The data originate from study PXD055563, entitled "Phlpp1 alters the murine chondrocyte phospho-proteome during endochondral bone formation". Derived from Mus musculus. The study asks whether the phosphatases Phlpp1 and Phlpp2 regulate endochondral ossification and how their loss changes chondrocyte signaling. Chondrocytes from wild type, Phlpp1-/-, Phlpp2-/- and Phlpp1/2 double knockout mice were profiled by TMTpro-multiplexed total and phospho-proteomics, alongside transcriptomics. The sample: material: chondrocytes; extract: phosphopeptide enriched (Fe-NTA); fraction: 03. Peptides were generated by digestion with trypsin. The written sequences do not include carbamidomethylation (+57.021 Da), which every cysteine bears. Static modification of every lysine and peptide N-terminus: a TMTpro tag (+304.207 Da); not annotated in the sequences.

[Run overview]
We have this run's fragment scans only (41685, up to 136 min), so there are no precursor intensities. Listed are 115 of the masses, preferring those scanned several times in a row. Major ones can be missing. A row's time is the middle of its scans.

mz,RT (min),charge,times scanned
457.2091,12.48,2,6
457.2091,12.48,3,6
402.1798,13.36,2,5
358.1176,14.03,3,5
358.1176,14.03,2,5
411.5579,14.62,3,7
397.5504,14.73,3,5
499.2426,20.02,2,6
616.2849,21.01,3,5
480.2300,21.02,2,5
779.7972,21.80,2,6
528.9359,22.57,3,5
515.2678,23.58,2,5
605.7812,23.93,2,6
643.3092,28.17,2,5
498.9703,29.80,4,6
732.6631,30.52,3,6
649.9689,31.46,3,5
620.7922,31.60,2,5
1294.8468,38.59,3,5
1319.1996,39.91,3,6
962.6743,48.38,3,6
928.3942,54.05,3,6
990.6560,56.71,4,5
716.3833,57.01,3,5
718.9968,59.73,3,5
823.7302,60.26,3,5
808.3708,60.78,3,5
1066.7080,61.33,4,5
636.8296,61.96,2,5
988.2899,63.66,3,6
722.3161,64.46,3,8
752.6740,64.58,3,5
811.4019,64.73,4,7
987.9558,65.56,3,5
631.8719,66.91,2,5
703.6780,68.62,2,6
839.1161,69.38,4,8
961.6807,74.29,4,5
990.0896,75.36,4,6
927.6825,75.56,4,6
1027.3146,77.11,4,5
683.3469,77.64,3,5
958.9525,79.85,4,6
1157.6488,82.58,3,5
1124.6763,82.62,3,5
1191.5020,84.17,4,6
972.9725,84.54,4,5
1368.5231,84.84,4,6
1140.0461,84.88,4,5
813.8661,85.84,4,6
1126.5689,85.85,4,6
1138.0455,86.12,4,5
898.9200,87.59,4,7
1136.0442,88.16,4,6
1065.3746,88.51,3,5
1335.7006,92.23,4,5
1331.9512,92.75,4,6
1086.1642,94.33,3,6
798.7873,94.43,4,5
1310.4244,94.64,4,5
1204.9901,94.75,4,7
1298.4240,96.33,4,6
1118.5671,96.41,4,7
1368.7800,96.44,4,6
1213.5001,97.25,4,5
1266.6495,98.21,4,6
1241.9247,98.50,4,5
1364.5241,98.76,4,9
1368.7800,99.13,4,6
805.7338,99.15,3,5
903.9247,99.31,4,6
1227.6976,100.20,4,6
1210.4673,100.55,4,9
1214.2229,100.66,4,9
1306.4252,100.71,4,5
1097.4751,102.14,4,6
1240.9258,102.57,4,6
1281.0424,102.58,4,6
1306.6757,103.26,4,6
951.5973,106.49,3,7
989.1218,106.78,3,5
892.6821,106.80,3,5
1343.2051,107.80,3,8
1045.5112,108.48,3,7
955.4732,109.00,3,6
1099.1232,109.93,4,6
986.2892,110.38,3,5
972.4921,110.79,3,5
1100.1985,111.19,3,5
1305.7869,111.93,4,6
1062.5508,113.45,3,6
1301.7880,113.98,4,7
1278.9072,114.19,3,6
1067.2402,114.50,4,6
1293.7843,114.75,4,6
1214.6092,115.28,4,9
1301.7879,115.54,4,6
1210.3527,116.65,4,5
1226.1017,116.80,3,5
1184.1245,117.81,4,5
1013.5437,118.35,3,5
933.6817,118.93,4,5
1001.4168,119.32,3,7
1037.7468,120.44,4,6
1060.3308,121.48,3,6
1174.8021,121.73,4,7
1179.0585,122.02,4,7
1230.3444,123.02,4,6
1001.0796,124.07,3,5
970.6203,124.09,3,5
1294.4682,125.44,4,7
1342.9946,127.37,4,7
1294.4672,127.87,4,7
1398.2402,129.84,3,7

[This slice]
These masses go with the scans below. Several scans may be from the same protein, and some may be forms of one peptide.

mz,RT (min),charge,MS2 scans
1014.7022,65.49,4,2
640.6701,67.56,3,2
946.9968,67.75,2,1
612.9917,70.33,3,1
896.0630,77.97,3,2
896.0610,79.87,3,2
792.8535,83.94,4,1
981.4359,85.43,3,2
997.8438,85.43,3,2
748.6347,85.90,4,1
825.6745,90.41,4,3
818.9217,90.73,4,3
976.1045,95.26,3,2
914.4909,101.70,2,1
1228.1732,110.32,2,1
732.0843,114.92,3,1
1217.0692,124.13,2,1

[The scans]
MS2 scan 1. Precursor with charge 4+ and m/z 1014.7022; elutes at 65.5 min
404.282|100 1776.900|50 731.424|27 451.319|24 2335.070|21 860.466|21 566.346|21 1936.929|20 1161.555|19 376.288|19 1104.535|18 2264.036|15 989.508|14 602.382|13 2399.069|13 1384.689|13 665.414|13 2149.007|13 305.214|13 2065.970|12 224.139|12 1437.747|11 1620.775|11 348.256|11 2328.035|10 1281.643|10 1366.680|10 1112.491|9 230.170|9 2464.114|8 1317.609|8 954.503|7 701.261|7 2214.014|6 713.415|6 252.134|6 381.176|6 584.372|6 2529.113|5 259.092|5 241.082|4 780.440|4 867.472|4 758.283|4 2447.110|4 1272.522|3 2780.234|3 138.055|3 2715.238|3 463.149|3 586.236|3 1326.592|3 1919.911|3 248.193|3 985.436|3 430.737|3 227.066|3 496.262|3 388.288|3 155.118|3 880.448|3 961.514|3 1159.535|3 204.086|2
Best hit: VPTEEEDGSS[Phospho]LEADM[Oxidation]ECPNQRPTESSDVDK
Match confidence: more likely than not, 65%
Runners-up: VPTEEEDGS[Phospho]SLEADM[Oxidation]ECPNQRPTESSDVDK - less likely, 35%
Same sequence; the site is what is uncertain.
Fragment ions, assuming the first: 404.282 = b1 | 1776.900 = y13 | 731.424 = b4 | 451.319 = y1 | 2335.070 = y18-CH4SO | 860.466 = b5 | 566.346 = y2 | 1936.929 = y14 | 1161.555 = b8 | 376.288 = a1 | 1104.535 = b7 | 2264.036 = y17-CH4SO | 989.508 = b6 | 602.382 = b3 | 2399.069 = y18 | 665.414 = y3 | 2149.007 = y16-CH4SO | 305.214 = tag ion | 2065.970 = y15 | 1437.747 = y10 | 2328.035 = y17 | 1281.643 = y9 | 2464.114 = y19-CH4SO | 1317.609 = b10-H3PO4 | 954.503 = y6 | 701.261 = int. PTEEED | 713.415 = b4-H2O | 584.372 = b3-H2O | 259.092 = int. EE | 241.082 = int. EE-H2O | 780.440 = y4 | 867.472 = y5 | 463.149 = int. EADM[Oxidation] | 586.236 = int. PTEEE | 1919.911 = y14-NH3 | 496.262 = int. PNQR | 880.448 = y13-NH3^2+ | 961.514 = a6

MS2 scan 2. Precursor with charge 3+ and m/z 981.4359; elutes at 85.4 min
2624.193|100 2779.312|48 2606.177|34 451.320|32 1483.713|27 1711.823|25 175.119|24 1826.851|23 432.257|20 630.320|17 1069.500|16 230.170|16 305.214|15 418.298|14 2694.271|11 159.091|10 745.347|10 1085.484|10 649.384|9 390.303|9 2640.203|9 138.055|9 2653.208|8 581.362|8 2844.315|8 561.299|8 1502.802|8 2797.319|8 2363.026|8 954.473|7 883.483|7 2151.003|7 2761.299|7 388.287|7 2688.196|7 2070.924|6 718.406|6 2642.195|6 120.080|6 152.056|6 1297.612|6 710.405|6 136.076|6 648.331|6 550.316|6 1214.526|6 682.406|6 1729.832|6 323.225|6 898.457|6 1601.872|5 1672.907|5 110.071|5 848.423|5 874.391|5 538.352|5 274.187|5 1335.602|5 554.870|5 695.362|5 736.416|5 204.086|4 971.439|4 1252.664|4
Best hit: LYEEDDLDRLEQM[Oxidation]EDS[Phospho]EGTVR
Match confidence: almost certain, 99%
Runners-up: none
Fragment ions: 175.119 = y1 | 432.257 = y4 | 630.320 = y6-H3PO4 | 1069.500 = b6 | 305.214 = tag ion | 418.298 = b1 | 745.347 = y7-H3PO4 | 390.303 = a1 | 581.362 = b2 | 561.299 = y5 | 954.473 = b5 | 2151.003 = b15-CH4SO | 1297.612 = b8 | 710.405 = b3 | 136.076 = immonium Y | 682.406 = a3 | 848.423 = b11^2+ | 874.391 = y8-H3PO4 | 274.187 = y2 | 1335.602 = b20-H3PO4^2+

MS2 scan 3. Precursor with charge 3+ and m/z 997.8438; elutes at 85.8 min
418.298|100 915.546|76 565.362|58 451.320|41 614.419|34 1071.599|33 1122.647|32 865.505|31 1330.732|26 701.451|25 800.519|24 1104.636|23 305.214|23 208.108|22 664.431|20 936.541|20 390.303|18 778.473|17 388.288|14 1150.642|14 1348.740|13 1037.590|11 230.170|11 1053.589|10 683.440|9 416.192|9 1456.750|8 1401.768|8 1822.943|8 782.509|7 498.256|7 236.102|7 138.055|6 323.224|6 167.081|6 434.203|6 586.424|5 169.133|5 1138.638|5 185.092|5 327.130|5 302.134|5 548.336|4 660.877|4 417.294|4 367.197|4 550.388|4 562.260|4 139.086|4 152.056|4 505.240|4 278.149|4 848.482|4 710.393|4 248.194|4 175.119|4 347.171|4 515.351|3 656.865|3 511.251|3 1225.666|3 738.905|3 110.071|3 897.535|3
Best hit: LPVSVDSS[Phospho]PPTAGSSSTTASNVNK
Match confidence: more likely than not, 80%
Runners-up: LPVSVDS[Phospho]SPPTAGSSSTTASNVNK - less likely, 15%
Same sequence; the site is what is uncertain.
Fragment ions, assuming the first: 418.298 = b1 | 915.546 = b6 | 565.362 = y2 | 451.320 = y1 | 614.419 = b3 | 1071.599 = b8-H3PO4 | 865.505 = y5 | 701.451 = b4 | 800.519 = b5 | 305.214 = tag ion | 664.431 = y3 | 936.541 = y6 | 390.303 = a1 | 778.473 = y4 | 1037.590 = y7 | 683.440 = b4-H2O | 1456.750 = y12 | 1822.943 = y16 | 782.509 = b5-H2O | 498.256 = int. PVSVD | 586.424 = a3 | 1138.638 = y8 | 302.134 = int. SVD | 548.336 = y2-NH3 | 367.197 = int. PPTA | 848.482 = y5-NH3 | 515.351 = b2 | 511.251 = int. PPTAGS | 1225.666 = y9 | 897.535 = b6-H2O

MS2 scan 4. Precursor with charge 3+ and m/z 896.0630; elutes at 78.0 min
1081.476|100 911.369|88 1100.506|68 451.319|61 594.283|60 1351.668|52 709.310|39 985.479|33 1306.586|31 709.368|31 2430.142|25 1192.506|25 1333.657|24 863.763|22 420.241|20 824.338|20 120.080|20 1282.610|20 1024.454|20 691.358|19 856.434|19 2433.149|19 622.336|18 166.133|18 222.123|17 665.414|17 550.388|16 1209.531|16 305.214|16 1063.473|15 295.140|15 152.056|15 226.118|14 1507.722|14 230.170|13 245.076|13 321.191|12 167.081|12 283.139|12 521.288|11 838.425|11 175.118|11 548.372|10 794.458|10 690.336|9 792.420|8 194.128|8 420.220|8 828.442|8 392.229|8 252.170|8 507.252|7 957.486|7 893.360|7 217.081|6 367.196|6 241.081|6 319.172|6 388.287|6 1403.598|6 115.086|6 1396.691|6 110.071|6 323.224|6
Best hit: DTTSFEDIS[Phospho]PQGISDDSSTGSR
Match confidence: almost certain, 99%
Runners-up: none
Fragment ions: 1081.476 = y11 | 911.369 = y9 | 1100.506 = b7 | 594.283 = y6 | 709.310 = y7 | 985.479 = b6 | 1306.586 = y13 | 709.368 = b4 | 1192.506 = y12-NH3 | 420.241 = b1 | 824.338 = y8 | 120.080 = immonium F | 1282.610 = b9-H3PO4 | 1024.454 = y10 | 691.358 = b4-H2O | 856.434 = b5 | 622.336 = b3 | 1209.531 = y12 | 305.214 = tag ion | 1063.473 = y11-H2O | 226.118 = int. PQ | 1507.722 = b11-H3PO4 | 245.076 = int. ED | 283.139 = int. PQG | 521.288 = b2 | 838.425 = b5-H2O | 175.118 = y1 | 420.220 = y4 | 828.442 = a5 | 507.252 = y5 | 957.486 = a6 | 893.360 = y9-H2O | 217.081 = int. ED-CO | 319.172 = y3

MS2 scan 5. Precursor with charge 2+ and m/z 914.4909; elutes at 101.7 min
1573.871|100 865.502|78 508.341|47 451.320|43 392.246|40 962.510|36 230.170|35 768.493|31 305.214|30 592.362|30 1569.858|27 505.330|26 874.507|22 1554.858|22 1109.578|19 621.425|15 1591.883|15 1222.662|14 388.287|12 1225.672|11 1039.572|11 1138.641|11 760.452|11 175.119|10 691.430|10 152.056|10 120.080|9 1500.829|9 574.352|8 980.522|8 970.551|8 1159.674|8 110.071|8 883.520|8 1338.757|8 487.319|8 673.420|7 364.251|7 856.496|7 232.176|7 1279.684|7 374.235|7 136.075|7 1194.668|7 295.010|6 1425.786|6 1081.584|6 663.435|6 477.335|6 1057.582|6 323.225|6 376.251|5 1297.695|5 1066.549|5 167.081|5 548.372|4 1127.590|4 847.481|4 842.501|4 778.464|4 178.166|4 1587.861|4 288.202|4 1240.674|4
Best hit: SLSVS[Phospho]SDFLGK
Match confidence: about even, 50%
Runners-up: SLSVSS[Phospho]DFLGK - about even, 45%
Same sequence; the site is what is uncertain.
Fragment ions, assuming the first: 865.502 = parent-H3PO4^2+ | 508.341 = y2 | 451.320 = y1 | 392.246 = b1 | 962.510 = b7-H3PO4 | 768.493 = y4 | 305.214 = tag ion | 592.362 = b3 | 505.330 = b2 | 1109.578 = b8-H3PO4 | 621.425 = y3 | 1222.662 = b9-H3PO4 | 1225.672 = y9-H3PO4 | 1039.572 = y7-H3PO4 | 1138.641 = y8-H3PO4 | 760.452 = b5-H3PO4 | 691.430 = b4 | 120.080 = immonium F | 574.352 = b3-H2O | 970.551 = y6 | 883.520 = y5 | 1338.757 = y10-H3PO4 | 487.319 = b2-H2O | 673.420 = b4-H2O | 364.251 = a1 | 1279.684 = b10-H3PO4 | 663.435 = a4 | 477.335 = a2 | 847.481 = b6-H3PO4

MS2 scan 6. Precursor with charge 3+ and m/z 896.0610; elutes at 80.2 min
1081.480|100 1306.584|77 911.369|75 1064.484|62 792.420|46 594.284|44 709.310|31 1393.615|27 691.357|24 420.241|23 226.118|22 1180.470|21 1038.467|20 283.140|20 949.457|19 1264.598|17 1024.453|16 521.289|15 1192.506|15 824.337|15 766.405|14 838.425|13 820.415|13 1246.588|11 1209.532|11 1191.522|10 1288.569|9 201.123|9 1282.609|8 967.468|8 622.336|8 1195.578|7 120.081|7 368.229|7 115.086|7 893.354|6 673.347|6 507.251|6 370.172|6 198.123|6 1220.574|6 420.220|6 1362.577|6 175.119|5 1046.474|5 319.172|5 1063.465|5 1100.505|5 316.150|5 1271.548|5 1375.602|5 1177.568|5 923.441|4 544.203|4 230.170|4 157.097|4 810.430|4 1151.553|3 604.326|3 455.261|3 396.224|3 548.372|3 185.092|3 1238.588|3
The same precursor as scan 4, but 2 min later. A modification may sit on another residue here, which would move the fragments between the two sites. The peaks in common include that scan's y6, y7, y8, y9, y10, y11, y12 and y13.
Best hit: DTTS[Phospho]FEDISPQGISDDSSTGSR
Match confidence: almost certain, 98%
Runners-up: none
Fragment ions: 1081.480 = y11 | 1306.584 = y13 | 911.369 = y9 | 594.284 = y6 | 709.310 = y7 | 1393.615 = y14 | 691.357 = b4-H3PO4 | 420.241 = b1 | 226.118 = int. PQ | 1180.470 = b7 | 283.140 = int. PQG | 1024.453 = y10 | 521.289 = b2 | 1192.506 = y12-NH3 | 824.337 = y8 | 838.425 = b5-H3PO4 | 1209.532 = y12 | 1191.522 = y12-H2O | 1288.569 = y13-H2O | 201.123 = int. IS | 1282.609 = b9-H3PO4 | 967.468 = b6-H3PO4 | 622.336 = b3 | 1195.578 = b8-H3PO4 | 120.081 = immonium F | 893.354 = y9-H2O | 507.251 = y5 | 370.172 = int. SPQG | 198.123 = int. PQ-CO | 420.220 = y4 | 1362.577 = b9-H2O | 175.119 = y1 | 319.172 = y3 | 1063.465 = y11-H2O | 316.150 = int. DIS | 1375.602 = y14-H2O | 157.097 = int. SP-CO | 604.326 = b3-H2O | 396.224 = int. PQGI | 185.092 = int. SP

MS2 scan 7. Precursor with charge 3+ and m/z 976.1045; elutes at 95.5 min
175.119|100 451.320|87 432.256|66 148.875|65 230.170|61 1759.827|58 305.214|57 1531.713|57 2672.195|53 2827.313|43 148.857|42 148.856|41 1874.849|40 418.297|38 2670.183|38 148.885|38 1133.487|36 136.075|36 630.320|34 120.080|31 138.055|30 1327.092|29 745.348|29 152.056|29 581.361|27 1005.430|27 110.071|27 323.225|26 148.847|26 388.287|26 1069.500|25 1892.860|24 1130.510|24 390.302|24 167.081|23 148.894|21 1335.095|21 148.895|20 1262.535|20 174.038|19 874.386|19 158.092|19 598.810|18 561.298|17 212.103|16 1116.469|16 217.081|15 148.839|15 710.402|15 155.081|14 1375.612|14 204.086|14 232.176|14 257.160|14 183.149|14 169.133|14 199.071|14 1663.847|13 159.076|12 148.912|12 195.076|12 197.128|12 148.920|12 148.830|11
Against scan 2, this peptide measures about 15.99 Da lighter. Shared peaks include scan 2's b1, b2, b3, b6, y1, y4 and y5.
Best hit: LYEEDDLDRLEQMEDS[Phospho]EGTVR
Match confidence: almost certain, 99%
Runners-up: none
Fragment ions: 175.119 = y1 | 432.256 = y4 | 1759.827 = y15-H3PO4 | 305.214 = tag ion | 1531.713 = y13-H3PO4 | 1874.849 = y16-H3PO4 | 418.297 = b1 | 1133.487 = y10-H3PO4 | 136.075 = immonium Y | 630.320 = y6-H3PO4 | 745.348 = y7-H3PO4 | 581.361 = b2 | 1005.430 = y9-H3PO4 | 1069.500 = b6 | 390.302 = a1 | 1262.535 = y11-H3PO4 | 874.386 = y8-H3PO4 | 158.092 = y1-NH3 | 561.298 = y5 | 710.402 = b3 | 1375.612 = y12-H3PO4 | 257.160 = y2-NH3

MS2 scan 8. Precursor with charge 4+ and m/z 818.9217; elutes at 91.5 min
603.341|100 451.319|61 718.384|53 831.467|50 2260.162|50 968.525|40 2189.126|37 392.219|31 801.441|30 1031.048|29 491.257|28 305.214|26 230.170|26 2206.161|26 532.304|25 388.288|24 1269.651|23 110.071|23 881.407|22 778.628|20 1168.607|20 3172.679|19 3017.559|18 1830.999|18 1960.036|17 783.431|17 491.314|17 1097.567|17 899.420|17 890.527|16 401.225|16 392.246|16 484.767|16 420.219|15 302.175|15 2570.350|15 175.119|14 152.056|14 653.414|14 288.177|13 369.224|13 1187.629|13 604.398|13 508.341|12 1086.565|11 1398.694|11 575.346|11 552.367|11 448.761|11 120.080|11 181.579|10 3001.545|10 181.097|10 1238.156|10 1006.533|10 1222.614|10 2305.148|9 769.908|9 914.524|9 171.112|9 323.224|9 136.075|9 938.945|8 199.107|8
Best hit: SAS[Phospho]APTLAETEKETAEHLNLAGTSR
Match confidence: almost certain, 98%
Runners-up: none
Fragment ions: 603.341 = b4-H3PO4 | 718.384 = y7 | 831.467 = y8 | 968.525 = y9 | 801.441 = b6-H3PO4 | 1031.048 = y16^2+ | 491.257 = y5 | 305.214 = tag ion | 532.304 = b3-H3PO4 | 1269.651 = y12 | 110.071 = immonium H | 881.407 = b6-H2O | 1168.607 = y11 | 1830.999 = y14 | 1960.036 = y15 | 1097.567 = y10 | 899.420 = b6 | 392.246 = b1 | 484.767 = y9^2+ | 420.219 = y4 | 175.119 = y1 | 1187.629 = y19^2+ | 1086.565 = y17-H2O^2+ | 1398.694 = y13 | 181.097 = int. PT-H2O | 1238.156 = y20^2+ | 2305.148 = b16 | 914.524 = b7-H3PO4 | 171.112 = int. PT-CO | 199.107 = int. PT

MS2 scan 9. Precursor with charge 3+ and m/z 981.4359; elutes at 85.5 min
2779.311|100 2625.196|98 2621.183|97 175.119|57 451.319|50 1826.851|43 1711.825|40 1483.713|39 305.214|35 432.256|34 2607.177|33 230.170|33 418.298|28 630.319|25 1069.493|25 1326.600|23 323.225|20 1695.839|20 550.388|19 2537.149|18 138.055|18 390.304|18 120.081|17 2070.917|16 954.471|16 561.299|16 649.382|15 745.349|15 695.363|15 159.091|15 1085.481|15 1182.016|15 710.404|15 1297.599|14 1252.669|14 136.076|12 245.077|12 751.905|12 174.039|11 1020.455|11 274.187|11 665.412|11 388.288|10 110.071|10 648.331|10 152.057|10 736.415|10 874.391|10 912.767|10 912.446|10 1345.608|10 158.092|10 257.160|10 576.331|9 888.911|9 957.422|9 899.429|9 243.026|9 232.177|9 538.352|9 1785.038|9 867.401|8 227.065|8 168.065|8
Same precursor as scan 2 and at about the same time. Shared peaks include scan 2's b3, b5, b6, b8, y1, y2, y4 and y5.
Best hit: LYEEDDLDRLEQM[Oxidation]EDS[Phospho]EGTVR
Match confidence: almost certain, 99%
Runners-up: none
Fragment ions: 175.119 = y1 | 305.214 = tag ion | 432.256 = y4 | 418.298 = b1 | 630.319 = y6-H3PO4 | 1069.493 = b6 | 1695.839 = b11 | 390.304 = a1 | 954.471 = b5 | 561.299 = y5 | 745.349 = y7-H3PO4 | 710.404 = b3 | 1297.599 = b8 | 136.076 = immonium Y | 274.187 = y2 | 874.391 = y8-H3PO4 | 912.446 = b12^2+ | 158.092 = y1-NH3 | 257.160 = y2-NH3

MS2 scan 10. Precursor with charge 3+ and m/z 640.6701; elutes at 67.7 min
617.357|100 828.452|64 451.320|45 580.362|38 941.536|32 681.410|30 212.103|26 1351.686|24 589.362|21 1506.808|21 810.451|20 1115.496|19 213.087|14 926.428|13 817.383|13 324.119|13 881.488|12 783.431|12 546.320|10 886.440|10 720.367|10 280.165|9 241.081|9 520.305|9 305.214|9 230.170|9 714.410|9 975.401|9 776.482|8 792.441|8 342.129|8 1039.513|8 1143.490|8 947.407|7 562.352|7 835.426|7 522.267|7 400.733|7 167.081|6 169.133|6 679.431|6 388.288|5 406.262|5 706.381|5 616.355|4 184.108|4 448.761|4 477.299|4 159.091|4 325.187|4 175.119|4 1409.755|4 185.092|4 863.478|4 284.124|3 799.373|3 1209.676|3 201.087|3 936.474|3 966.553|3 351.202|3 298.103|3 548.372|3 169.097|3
Best hit: TAS[Phospho]APNLAETEK
Match confidence: almost certain, 99%
Runners-up: none
Fragment ions: 617.357 = b4-H3PO4 | 828.452 = b6-H3PO4 | 451.320 = y1 | 580.362 = y2 | 941.536 = b7-H3PO4 | 681.410 = y3 | 212.103 = int. PN | 810.451 = y4 | 926.428 = b6 | 881.488 = y5 | 546.320 = b3-H3PO4 | 305.214 = tag ion | 714.410 = b5-H3PO4 | 792.441 = y4-H2O | 1039.513 = b7 | 562.352 = y2-H2O | 406.262 = b1 | 184.108 = int. PN-CO | 477.299 = b2 | 325.187 = int. PNL | 863.478 = y5-H2O | 201.087 = int. AE | 169.097 = int. AP

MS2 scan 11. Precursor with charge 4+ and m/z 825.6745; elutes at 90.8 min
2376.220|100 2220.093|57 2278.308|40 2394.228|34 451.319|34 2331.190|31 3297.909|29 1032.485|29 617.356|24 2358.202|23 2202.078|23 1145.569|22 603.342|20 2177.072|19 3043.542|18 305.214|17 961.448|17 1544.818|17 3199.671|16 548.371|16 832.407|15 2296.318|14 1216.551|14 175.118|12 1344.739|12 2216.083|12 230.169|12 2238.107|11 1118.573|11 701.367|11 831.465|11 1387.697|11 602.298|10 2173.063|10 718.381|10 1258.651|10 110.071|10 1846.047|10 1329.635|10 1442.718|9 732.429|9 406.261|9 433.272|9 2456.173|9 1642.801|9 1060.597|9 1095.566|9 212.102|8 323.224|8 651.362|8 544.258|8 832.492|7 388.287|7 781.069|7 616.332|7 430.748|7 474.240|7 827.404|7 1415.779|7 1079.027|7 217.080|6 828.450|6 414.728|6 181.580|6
Best hit: TAS[Phospho]APNLAETEKETAEHLNLAGTSR
Match confidence: highly likely, 90%
Runners-up: none
Fragment ions: 617.356 = b4-H3PO4 | 305.214 = tag ion | 175.118 = y1 | 831.465 = y8 | 718.381 = y7 | 110.071 = immonium H | 406.261 = b1 | 1095.566 = y17^2+ | 828.450 = b6-H3PO4

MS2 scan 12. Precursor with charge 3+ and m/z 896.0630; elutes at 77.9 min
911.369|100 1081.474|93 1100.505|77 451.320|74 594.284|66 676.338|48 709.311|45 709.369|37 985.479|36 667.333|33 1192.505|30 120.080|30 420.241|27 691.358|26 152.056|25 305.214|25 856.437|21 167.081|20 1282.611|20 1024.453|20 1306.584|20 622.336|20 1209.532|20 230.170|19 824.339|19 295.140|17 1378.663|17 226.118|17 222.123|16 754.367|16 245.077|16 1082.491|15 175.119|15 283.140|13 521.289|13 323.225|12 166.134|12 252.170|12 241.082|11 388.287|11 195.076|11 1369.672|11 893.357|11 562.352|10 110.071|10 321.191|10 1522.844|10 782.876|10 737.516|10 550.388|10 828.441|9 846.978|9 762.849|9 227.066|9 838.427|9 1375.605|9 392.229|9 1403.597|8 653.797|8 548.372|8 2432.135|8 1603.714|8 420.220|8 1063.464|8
The same precursor as scan 4 and at about the same time. Recurring here: scan 4's y6, y7, y8, y9, y10, y11, y12 and y13.
Best hit: DTTSFEDIS[Phospho]PQGISDDSSTGSR
Match confidence: almost certain, 99%
Runners-up: none
Fragment ions: 911.369 = y9 | 1081.474 = y11 | 1100.505 = b7 | 594.284 = y6 | 709.311 = y7 | 709.369 = b4 | 985.479 = b6 | 1192.505 = y12-NH3 | 120.080 = immonium F | 420.241 = b1 | 691.358 = b4-H2O | 305.214 = tag ion | 856.437 = b5 | 1282.611 = b9-H3PO4 | 1024.453 = y10 | 1306.584 = y13 | 622.336 = b3 | 1209.532 = y12 | 824.339 = y8 | 226.118 = int. PQ | 245.077 = int. ED | 1082.491 = b7-H2O | 175.119 = y1 | 283.140 = int. PQG | 521.289 = b2 | 893.357 = y9-H2O | 828.441 = a5 | 227.066 = int. ED-H2O | 838.427 = b5-H2O | 1375.605 = y14-H3PO4 | 653.797 = y13^2+ | 1603.714 = y16-H3PO4 | 420.220 = y4 | 1063.464 = y11-H2O

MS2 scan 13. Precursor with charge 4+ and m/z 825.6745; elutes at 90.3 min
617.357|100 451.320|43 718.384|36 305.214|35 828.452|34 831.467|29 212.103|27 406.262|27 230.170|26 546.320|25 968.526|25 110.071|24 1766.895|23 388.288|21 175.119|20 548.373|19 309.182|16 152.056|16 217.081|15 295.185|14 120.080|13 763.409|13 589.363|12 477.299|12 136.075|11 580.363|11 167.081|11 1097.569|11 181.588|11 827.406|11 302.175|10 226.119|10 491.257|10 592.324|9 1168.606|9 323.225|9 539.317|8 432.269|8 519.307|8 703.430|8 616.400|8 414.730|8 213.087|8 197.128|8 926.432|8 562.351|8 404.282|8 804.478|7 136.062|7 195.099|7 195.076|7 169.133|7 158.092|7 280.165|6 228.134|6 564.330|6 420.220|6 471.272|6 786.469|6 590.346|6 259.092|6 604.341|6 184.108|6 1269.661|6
The same precursor as scan 11 and at about the same time. Recurring here: scan 11's b1, y1, y7 and y8.
Best hit: TAS[Phospho]APNLAETEKETAEHLNLAGTSR
Match confidence: almost certain, 99%
Runners-up: none
Fragment ions: 617.357 = b4-H3PO4 | 718.384 = y7 | 305.214 = tag ion | 828.452 = b6-H3PO4 | 831.467 = y8 | 212.103 = int. PN | 406.262 = b1 | 546.320 = b3-H3PO4 | 968.526 = y9 | 110.071 = immonium H | 175.119 = y1 | 477.299 = b2 | 1097.569 = y10 | 491.257 = y5 | 1168.606 = y11 | 926.432 = b6 | 562.351 = int. EK | 158.092 = y1-NH3 | 228.134 = int. NL | 420.220 = y4 | 604.341 = y6 | 184.108 = int. PN-CO | 1269.661 = y12

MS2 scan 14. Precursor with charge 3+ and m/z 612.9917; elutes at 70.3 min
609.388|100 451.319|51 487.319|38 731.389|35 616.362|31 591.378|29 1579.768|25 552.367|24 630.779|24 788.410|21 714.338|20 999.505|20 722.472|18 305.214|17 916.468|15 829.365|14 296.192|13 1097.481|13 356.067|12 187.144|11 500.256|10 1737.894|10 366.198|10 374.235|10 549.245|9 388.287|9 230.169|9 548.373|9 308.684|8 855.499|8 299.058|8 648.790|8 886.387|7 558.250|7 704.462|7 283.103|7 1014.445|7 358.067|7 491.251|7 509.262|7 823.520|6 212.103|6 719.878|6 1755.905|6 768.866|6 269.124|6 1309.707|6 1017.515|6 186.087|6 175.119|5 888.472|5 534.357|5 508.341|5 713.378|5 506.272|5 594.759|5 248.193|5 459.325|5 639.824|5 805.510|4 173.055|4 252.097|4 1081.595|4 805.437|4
Best hit: S[Phospho]LEDGQTLGTK
Match confidence: almost certain, 99%
Runners-up: none
Fragment ions: 609.388 = y3 | 451.319 = y1 | 487.319 = b2-H3PO4 | 731.389 = b4-H3PO4 | 616.362 = b3-H3PO4 | 591.378 = y3-H2O | 552.367 = y2 | 788.410 = b5-H3PO4 | 714.338 = b3 | 722.472 = y4 | 305.214 = tag ion | 916.468 = b6-H3PO4 | 829.365 = b4 | 296.192 = y3-H2O^2+ | 1097.481 = b7-H2O | 886.387 = b5 | 704.462 = y4-H2O | 1014.445 = b6 | 823.520 = y5 | 1017.515 = b7-H3PO4 | 186.087 = int. GQ | 534.357 = y2-H2O | 805.510 = y5-H2O | 173.055 = int. DG

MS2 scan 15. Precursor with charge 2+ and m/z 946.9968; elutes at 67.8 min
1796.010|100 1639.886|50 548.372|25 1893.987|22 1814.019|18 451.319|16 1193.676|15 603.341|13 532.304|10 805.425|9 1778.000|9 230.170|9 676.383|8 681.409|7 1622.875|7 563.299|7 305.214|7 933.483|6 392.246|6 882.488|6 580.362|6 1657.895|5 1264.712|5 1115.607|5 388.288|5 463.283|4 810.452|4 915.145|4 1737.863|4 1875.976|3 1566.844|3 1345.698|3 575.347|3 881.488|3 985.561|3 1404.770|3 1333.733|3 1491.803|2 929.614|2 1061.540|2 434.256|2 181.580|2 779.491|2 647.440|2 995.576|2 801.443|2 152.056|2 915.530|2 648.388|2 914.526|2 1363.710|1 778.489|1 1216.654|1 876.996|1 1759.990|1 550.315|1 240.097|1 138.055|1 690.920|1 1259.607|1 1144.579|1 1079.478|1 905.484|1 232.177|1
Relative to scan 8, this peptide measures about 1379.68 Da lighter. The peaks in common include scan 8's b1. Shifted by that mass: that scan's y14 to 451.319 (y1 here), y15 to 580.362 (y2 here).
Best hit: SASAPT[Phospho]LAETEK
Match confidence: about even, 55%
Runners-up: SAS[Phospho]APTLAETEK - about even, 45%
Same sequence; the site is what is uncertain.
Fragment ions, assuming the first: 451.319 = y1 | 603.341 = b4-H2O | 532.304 = b3-H2O | 681.409 = y3 | 305.214 = tag ion | 392.246 = b1 | 580.362 = y2 | 463.283 = b2 | 810.452 = y4 | 881.488 = y5 | 985.561 = b8-H3PO4 | 801.443 = b6-H3PO4 | 915.530 = b7-H3PO4 13C | 914.526 = b7-H3PO4 | 550.315 = b3

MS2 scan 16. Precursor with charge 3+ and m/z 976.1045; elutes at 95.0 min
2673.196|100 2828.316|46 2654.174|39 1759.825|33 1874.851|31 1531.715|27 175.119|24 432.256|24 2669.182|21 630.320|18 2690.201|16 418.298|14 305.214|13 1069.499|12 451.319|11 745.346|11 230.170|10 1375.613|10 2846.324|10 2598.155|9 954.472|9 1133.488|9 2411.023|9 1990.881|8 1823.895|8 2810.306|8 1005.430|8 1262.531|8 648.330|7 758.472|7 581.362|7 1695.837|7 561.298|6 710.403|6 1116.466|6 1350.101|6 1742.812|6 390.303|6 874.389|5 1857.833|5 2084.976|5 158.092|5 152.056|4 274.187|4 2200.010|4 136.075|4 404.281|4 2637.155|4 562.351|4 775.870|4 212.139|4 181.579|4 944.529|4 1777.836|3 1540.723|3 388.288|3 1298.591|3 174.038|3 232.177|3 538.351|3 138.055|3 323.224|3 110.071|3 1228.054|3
Same precursor as scan 7 and at about the same time. Recurring here: that scan's b1, b2, b3, b6, y1, y4 and y5.
Best hit: LYEEDDLDRLEQMEDS[Phospho]EGTVR
Match confidence: almost certain, 99%
Runners-up: none
Fragment ions: 1759.825 = y15-H3PO4 | 1874.851 = y16-H3PO4 | 1531.715 = y13-H3PO4 | 175.119 = y1 | 432.256 = y4 | 630.320 = y6-H3PO4 | 418.298 = b1 | 305.214 = tag ion | 1069.499 = b6 | 745.346 = y7-H3PO4 | 1375.613 = y12-H3PO4 | 954.472 = b5 | 1133.488 = y10-H3PO4 | 2411.023 = y20-H3PO4 | 1823.895 = b12 | 1005.430 = y9-H3PO4 | 1262.531 = y11-H3PO4 | 581.362 = b2 | 1695.837 = b11 | 561.298 = y5 | 710.403 = b3 | 390.303 = a1 | 874.389 = y8-H3PO4 | 158.092 = y1-NH3 | 274.187 = y2 | 136.075 = immonium Y

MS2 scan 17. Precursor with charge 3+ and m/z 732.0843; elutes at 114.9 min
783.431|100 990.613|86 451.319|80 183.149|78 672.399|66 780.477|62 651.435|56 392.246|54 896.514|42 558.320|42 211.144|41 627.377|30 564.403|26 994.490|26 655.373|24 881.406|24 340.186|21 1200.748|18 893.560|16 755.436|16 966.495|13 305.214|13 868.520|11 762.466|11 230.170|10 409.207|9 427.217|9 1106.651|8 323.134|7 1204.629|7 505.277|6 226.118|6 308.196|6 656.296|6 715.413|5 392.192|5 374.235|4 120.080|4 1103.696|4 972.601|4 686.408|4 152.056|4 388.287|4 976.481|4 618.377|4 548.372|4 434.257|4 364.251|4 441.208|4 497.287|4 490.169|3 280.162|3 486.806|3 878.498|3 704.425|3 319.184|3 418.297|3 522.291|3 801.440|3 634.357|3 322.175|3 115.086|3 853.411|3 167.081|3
Best hit: SPS[Phospho]PQLPLPIESIK
Match confidence: almost certain, 98%
Runners-up: none
Fragment ions: 783.431 = b5-H3PO4 | 990.613 = y6 | 451.319 = y1 | 183.149 = int. LP-CO | 780.477 = y4 | 651.435 = y3 | 392.246 = b1 | 896.514 = b6-H3PO4 | 558.320 = b3-H3PO4 | 211.144 = int. LP | 564.403 = y2 | 994.490 = b6 | 655.373 = b4-H3PO4 | 881.406 = b5 | 340.186 = int. PIE | 1200.748 = y8 | 893.560 = y5 | 966.495 = a6 | 305.214 = tag ion | 762.466 = y4-H2O | 427.217 = int. PIES | 1106.651 = b8-H3PO4 | 1204.629 = b8 | 226.118 = int. PQ | 308.196 = int. PLP | 656.296 = b3 | 1103.696 = y7 | 972.601 = y6-H2O | 976.481 = b6-H2O | 364.251 = a1 | 490.169 = int. PS[Phospho]PQ | 486.806 = y6-H2O^2+ | 322.175 = int. PIE-H2O | 853.411 = a5

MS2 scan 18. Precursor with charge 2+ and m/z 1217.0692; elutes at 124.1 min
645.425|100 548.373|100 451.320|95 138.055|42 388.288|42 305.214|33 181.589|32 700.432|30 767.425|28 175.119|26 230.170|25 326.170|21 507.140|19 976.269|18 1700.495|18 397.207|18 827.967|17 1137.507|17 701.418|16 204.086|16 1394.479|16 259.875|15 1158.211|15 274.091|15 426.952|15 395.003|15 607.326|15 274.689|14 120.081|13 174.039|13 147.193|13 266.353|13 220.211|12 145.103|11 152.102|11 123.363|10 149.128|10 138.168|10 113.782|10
Best hit: unidentified

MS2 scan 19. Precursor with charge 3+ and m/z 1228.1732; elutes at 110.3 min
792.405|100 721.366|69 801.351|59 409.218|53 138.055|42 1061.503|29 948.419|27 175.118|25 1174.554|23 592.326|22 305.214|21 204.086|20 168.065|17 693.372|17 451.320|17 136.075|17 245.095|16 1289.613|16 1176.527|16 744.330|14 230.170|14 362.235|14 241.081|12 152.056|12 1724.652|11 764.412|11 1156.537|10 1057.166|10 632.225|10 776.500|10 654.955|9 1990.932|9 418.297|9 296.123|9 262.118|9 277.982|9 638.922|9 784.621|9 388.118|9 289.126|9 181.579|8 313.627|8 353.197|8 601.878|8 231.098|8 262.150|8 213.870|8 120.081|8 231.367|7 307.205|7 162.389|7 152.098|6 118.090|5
Best hit: GTEEAPS[Phospho]SEPM[Oxidation]EEEEEDDLDLFGGYDSFR selected as M+2
Match confidence: about even, 50%
Runners-up: GTEEAPSS[Phospho]EPM[Oxidation]EEEEEDDLDLFGGYDSFR selected as M+2 - less likely, 35%
Same sequence; the site is what is uncertain.
Fragment ions, assuming the first: 792.405 = b5 | 721.366 = b4 | 801.351 = y7 | 409.218 = y3 | 1061.503 = y9 | 948.419 = y8 | 175.118 = y1 | 1174.554 = b9-H3PO4 | 592.326 = b3 | 305.214 = tag ion | 693.372 = a4 | 136.075 = immonium Y | 245.095 = int. PM[Oxidation] | 1289.613 = y11 | 1176.527 = y10 | 744.330 = y6 | 362.235 = b1 | 764.412 = a5 | 632.225 = int. PM[Oxidation]EEE | 262.118 = int. FGG | 231.098 = int. TE | 120.081 = immonium F

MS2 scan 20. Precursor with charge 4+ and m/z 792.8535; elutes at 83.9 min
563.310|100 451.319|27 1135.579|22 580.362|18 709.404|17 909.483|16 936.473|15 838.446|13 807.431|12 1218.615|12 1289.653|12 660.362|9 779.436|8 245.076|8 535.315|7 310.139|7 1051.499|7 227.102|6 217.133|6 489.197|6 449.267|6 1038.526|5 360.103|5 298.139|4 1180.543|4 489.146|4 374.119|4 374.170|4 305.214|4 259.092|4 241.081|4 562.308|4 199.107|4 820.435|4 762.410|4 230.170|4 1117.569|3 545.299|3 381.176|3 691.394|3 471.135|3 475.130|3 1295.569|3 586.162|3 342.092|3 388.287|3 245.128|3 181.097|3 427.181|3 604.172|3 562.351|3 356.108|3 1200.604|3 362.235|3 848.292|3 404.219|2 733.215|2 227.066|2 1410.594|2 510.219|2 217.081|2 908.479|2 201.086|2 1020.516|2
Best hit: GSNPFEDEDDEELAT[Phospho]PEAEEEK
Match confidence: almost certain, 99%
Runners-up: none
Fragment ions: 563.310 = b3 | 451.319 = y1 | 1135.579 = y7 | 580.362 = y2 | 709.404 = y3 | 909.483 = y5 | 936.473 = b6 | 838.446 = y4 | 807.431 = b5 | 1218.615 = y8-H3PO4 | 1289.653 = y9-H3PO4 | 660.362 = b4 | 779.436 = a5 | 245.076 = int. ED | 535.315 = a3 | 1051.499 = b7 | 227.102 = int. PE | 217.133 = int. PF-CO | 489.197 = int. PFED | 449.267 = b2 | 1038.526 = y6 | 360.103 = int. DED | 298.139 = int. PEA | 1180.543 = b8 | 489.146 = int. EDED | 374.119 = int. EDE | 374.170 = int. PFE | 305.214 = tag ion | 259.092 = int. EE | 241.081 = int. EE-H2O | 199.107 = int. PE-CO | 820.435 = y4-H2O | 1117.569 = y7-H2O | 545.299 = b3-H2O | 691.394 = y3-H2O | 475.130 = int. DEDD | 1295.569 = b9 | 342.092 = int. DED-H2O | 245.128 = int. PF | 427.181 = int. PEAE | 562.351 = y2-H2O | 356.108 = int. EDE-H2O | 362.235 = b1 | 227.066 = int. ED-H2O | 1410.594 = b10 | 217.081 = int. ED-CO | 908.479 = a6 | 201.086 = int. EA | 1020.516 = y6-H2O

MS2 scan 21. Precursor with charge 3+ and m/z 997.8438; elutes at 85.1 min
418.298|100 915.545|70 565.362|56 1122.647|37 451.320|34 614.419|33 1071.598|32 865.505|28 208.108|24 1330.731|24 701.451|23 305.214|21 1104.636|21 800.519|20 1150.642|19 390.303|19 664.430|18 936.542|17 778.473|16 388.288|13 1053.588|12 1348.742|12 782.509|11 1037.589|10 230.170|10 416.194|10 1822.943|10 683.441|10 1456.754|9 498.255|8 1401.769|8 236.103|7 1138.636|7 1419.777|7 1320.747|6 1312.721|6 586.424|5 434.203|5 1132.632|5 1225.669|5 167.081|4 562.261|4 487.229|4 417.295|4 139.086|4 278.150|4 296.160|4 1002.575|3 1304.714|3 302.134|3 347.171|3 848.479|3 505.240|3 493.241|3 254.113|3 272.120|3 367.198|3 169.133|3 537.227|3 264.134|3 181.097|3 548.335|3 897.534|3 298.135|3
Best hit: LPVSVDSS[Phospho]PPTAGSSSTTASNVNK
Match confidence: almost certain, 98%
Runners-up: none
Fragment ions: 418.298 = b1 | 915.545 = b6 | 565.362 = y2 | 451.320 = y1 | 614.419 = b3 | 1071.598 = b8-H3PO4 | 865.505 = y5 | 701.451 = b4 | 305.214 = tag ion | 800.519 = b5 | 390.303 = a1 | 664.430 = y3 | 936.542 = y6 | 778.473 = y4 | 782.509 = b5-H2O | 1037.589 = y7 | 1822.943 = y16 | 683.441 = b4-H2O | 1456.754 = y12 | 498.255 = int. PVSVD | 1138.636 = y8 | 586.424 = a3 | 1225.669 = y9 | 278.150 = int. PPT-H2O | 296.160 = int. PPT | 1002.575 = b7 | 302.134 = int. SVD | 848.479 = y5-NH3 | 367.198 = int. PPTA | 548.335 = y2-NH3 | 897.534 = b6-H2O

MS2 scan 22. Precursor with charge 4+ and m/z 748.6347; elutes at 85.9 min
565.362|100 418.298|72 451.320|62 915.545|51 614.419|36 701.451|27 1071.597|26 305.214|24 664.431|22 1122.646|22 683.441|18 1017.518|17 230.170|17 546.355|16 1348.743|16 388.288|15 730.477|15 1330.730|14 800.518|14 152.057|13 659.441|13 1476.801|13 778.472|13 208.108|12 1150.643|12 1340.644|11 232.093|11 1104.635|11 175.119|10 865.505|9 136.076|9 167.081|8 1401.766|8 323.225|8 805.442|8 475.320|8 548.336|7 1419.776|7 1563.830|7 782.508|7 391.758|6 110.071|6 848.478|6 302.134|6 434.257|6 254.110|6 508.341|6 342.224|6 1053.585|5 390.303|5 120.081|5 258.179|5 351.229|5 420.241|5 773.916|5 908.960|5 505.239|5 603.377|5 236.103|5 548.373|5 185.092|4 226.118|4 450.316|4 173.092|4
Same neutral mass as scan 21, at another charge. Recurring here: scan 21's b4, b5, b6, y1, y2, y3, y4 and y5.
Best hit: LPVSVDSS[Phospho]PPTAGSSSTTASNVNK
Match confidence: about even, 60%
Runners-up: LPVSVDS[Phospho]SPPTAGSSSTTASNVNK - less likely, 10%
Same sequence; the site is what is uncertain.
Fragment ions, assuming the first: 565.362 = y2 | 418.298 = b1 | 451.320 = y1 | 915.545 = b6 | 614.419 = b3 | 701.451 = b4 | 1071.597 = b8-H3PO4 | 305.214 = tag ion | 664.431 = y3 | 683.441 = b4-H2O | 800.518 = b5 | 778.472 = y4 | 232.093 = int. GSS | 865.505 = y5 | 548.336 = y2-NH3 | 782.508 = b5-H2O | 848.478 = y5-NH3 | 302.134 = int. SVD | 390.303 = a1 | 173.092 = int. TA

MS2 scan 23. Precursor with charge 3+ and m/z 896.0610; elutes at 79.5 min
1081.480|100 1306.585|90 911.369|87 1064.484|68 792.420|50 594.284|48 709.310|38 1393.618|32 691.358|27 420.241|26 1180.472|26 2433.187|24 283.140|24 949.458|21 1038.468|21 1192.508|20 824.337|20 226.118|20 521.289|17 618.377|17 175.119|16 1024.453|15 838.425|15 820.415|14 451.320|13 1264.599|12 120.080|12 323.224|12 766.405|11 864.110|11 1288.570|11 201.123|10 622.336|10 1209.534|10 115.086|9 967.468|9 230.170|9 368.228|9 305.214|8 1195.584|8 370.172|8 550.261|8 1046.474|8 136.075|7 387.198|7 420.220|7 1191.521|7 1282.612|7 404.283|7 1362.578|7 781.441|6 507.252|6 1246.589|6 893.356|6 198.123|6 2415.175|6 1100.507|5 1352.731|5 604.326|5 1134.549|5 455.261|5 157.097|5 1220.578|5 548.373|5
Same precursor as scan 6. Shared peaks include scan 6's y7, y8, y9, y10, y11, y12, y13 and y14.
Best hit: DTTS[Phospho]FEDISPQGISDDSSTGSR
Match confidence: almost certain, 98%
Runners-up: none
Fragment ions: 1081.480 = y11 | 1306.585 = y13 | 911.369 = y9 | 594.284 = y6 | 709.310 = y7 | 1393.618 = y14 | 691.358 = b4-H3PO4 | 420.241 = b1 | 1180.472 = b7 | 283.140 = int. PQG | 1192.508 = y12-NH3 | 824.337 = y8 | 226.118 = int. PQ | 521.289 = b2 | 175.119 = y1 | 1024.453 = y10 | 838.425 = b5-H3PO4 | 120.080 = immonium F | 1288.570 = y13-H2O | 201.123 = int. IS | 622.336 = b3 | 1209.534 = y12 | 967.468 = b6-H3PO4 | 305.214 = tag ion | 1195.584 = b8-H3PO4 | 370.172 = int. SPQG | 420.220 = y4 | 1191.521 = y12-H2O | 1282.612 = b9-H3PO4 | 1362.578 = b9-H2O | 507.252 = y5 | 893.356 = y9-H2O | 198.123 = int. PQ-CO | 604.326 = b3-H2O

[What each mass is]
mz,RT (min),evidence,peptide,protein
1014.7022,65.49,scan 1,VPTEEEDGSS[Phospho]LEADM[Oxidation]ECPNQRPTESSDVDK (site uncertain),Hsph1
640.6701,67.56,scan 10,TAS[Phospho]APNLAETEK,Ppfibp1
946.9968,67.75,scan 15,SASAPT[Phospho]LAETEK (site uncertain),a variant or close relative of Ppfibp1
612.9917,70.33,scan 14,S[Phospho]LEDGQTLGTK,Ccdc88a
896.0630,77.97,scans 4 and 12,DTTSFEDIS[Phospho]PQGISDDSSTGSR,Ccdc88a
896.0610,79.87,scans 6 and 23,DTTS[Phospho]FEDISPQGISDDSSTGSR,Ccdc88a
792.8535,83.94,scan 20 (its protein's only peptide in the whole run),GSNPFEDEDDEELAT[Phospho]PEAEEEK,Exoc8 (rests on one peptide)
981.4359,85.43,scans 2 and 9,LYEEDDLDRLEQM[Oxidation]EDS[Phospho]EGTVR,Ppfibp1
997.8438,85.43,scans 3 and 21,LPVSVDSS[Phospho]PPTAGSSSTTASNVNK,Ccdc88a
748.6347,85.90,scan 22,LPVSVDSS[Phospho]PPTAGSSSTTASNVNK (uncertain),"Ccdc88a, if the peptide is right"
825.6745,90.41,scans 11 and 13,TAS[Phospho]APNLAETEKETAEHLNLAGTSR,Ppfibp1
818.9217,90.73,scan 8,SAS[Phospho]APTLAETEKETAEHLNLAGTSR,a variant or close relative of Ppfibp1
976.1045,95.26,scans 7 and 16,LYEEDDLDRLEQMEDS[Phospho]EGTVR,Ppfibp1
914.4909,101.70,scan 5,SLSVS[Phospho]SDFLGK (site uncertain),Ccdc88a
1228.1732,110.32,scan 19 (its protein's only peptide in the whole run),GTEEAPS[Phospho]SEPM[Oxidation]EEEEEDDLDLFGGYDSFR selected as M+2 (site uncertain),L3mbtl2 (rests on one peptide)
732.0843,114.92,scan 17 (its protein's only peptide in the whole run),SPS[Phospho]PQLPLPIESIK,L3mbtl2 (rests on one peptide)
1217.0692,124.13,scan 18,unassigned,-

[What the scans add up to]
- Scans 2, 7, 8, 9, 10, 11, 13, 15 and 16: 5 peptides of Liprin-beta-1 (Ppfibp1, Q8C8U0) or of its close relatives.
- Scans 3, 4, 5, 6, 12, 14, 21 and 23: 4 peptides of Girdin (Ccdc88a, Q5SNZ0). These scans cover residues 1449-1459, 1559-1580, 1715-1725 and 1833-1856 of its 1873 residues. Scan 22 may belong here too.
- Scans 17 and 19: 2 peptides of Lethal(3)malignant brain tumor-like protein 2 (L3mbtl2, P59178). These scans cover residues 6-34 and 685-698 of its 703 residues.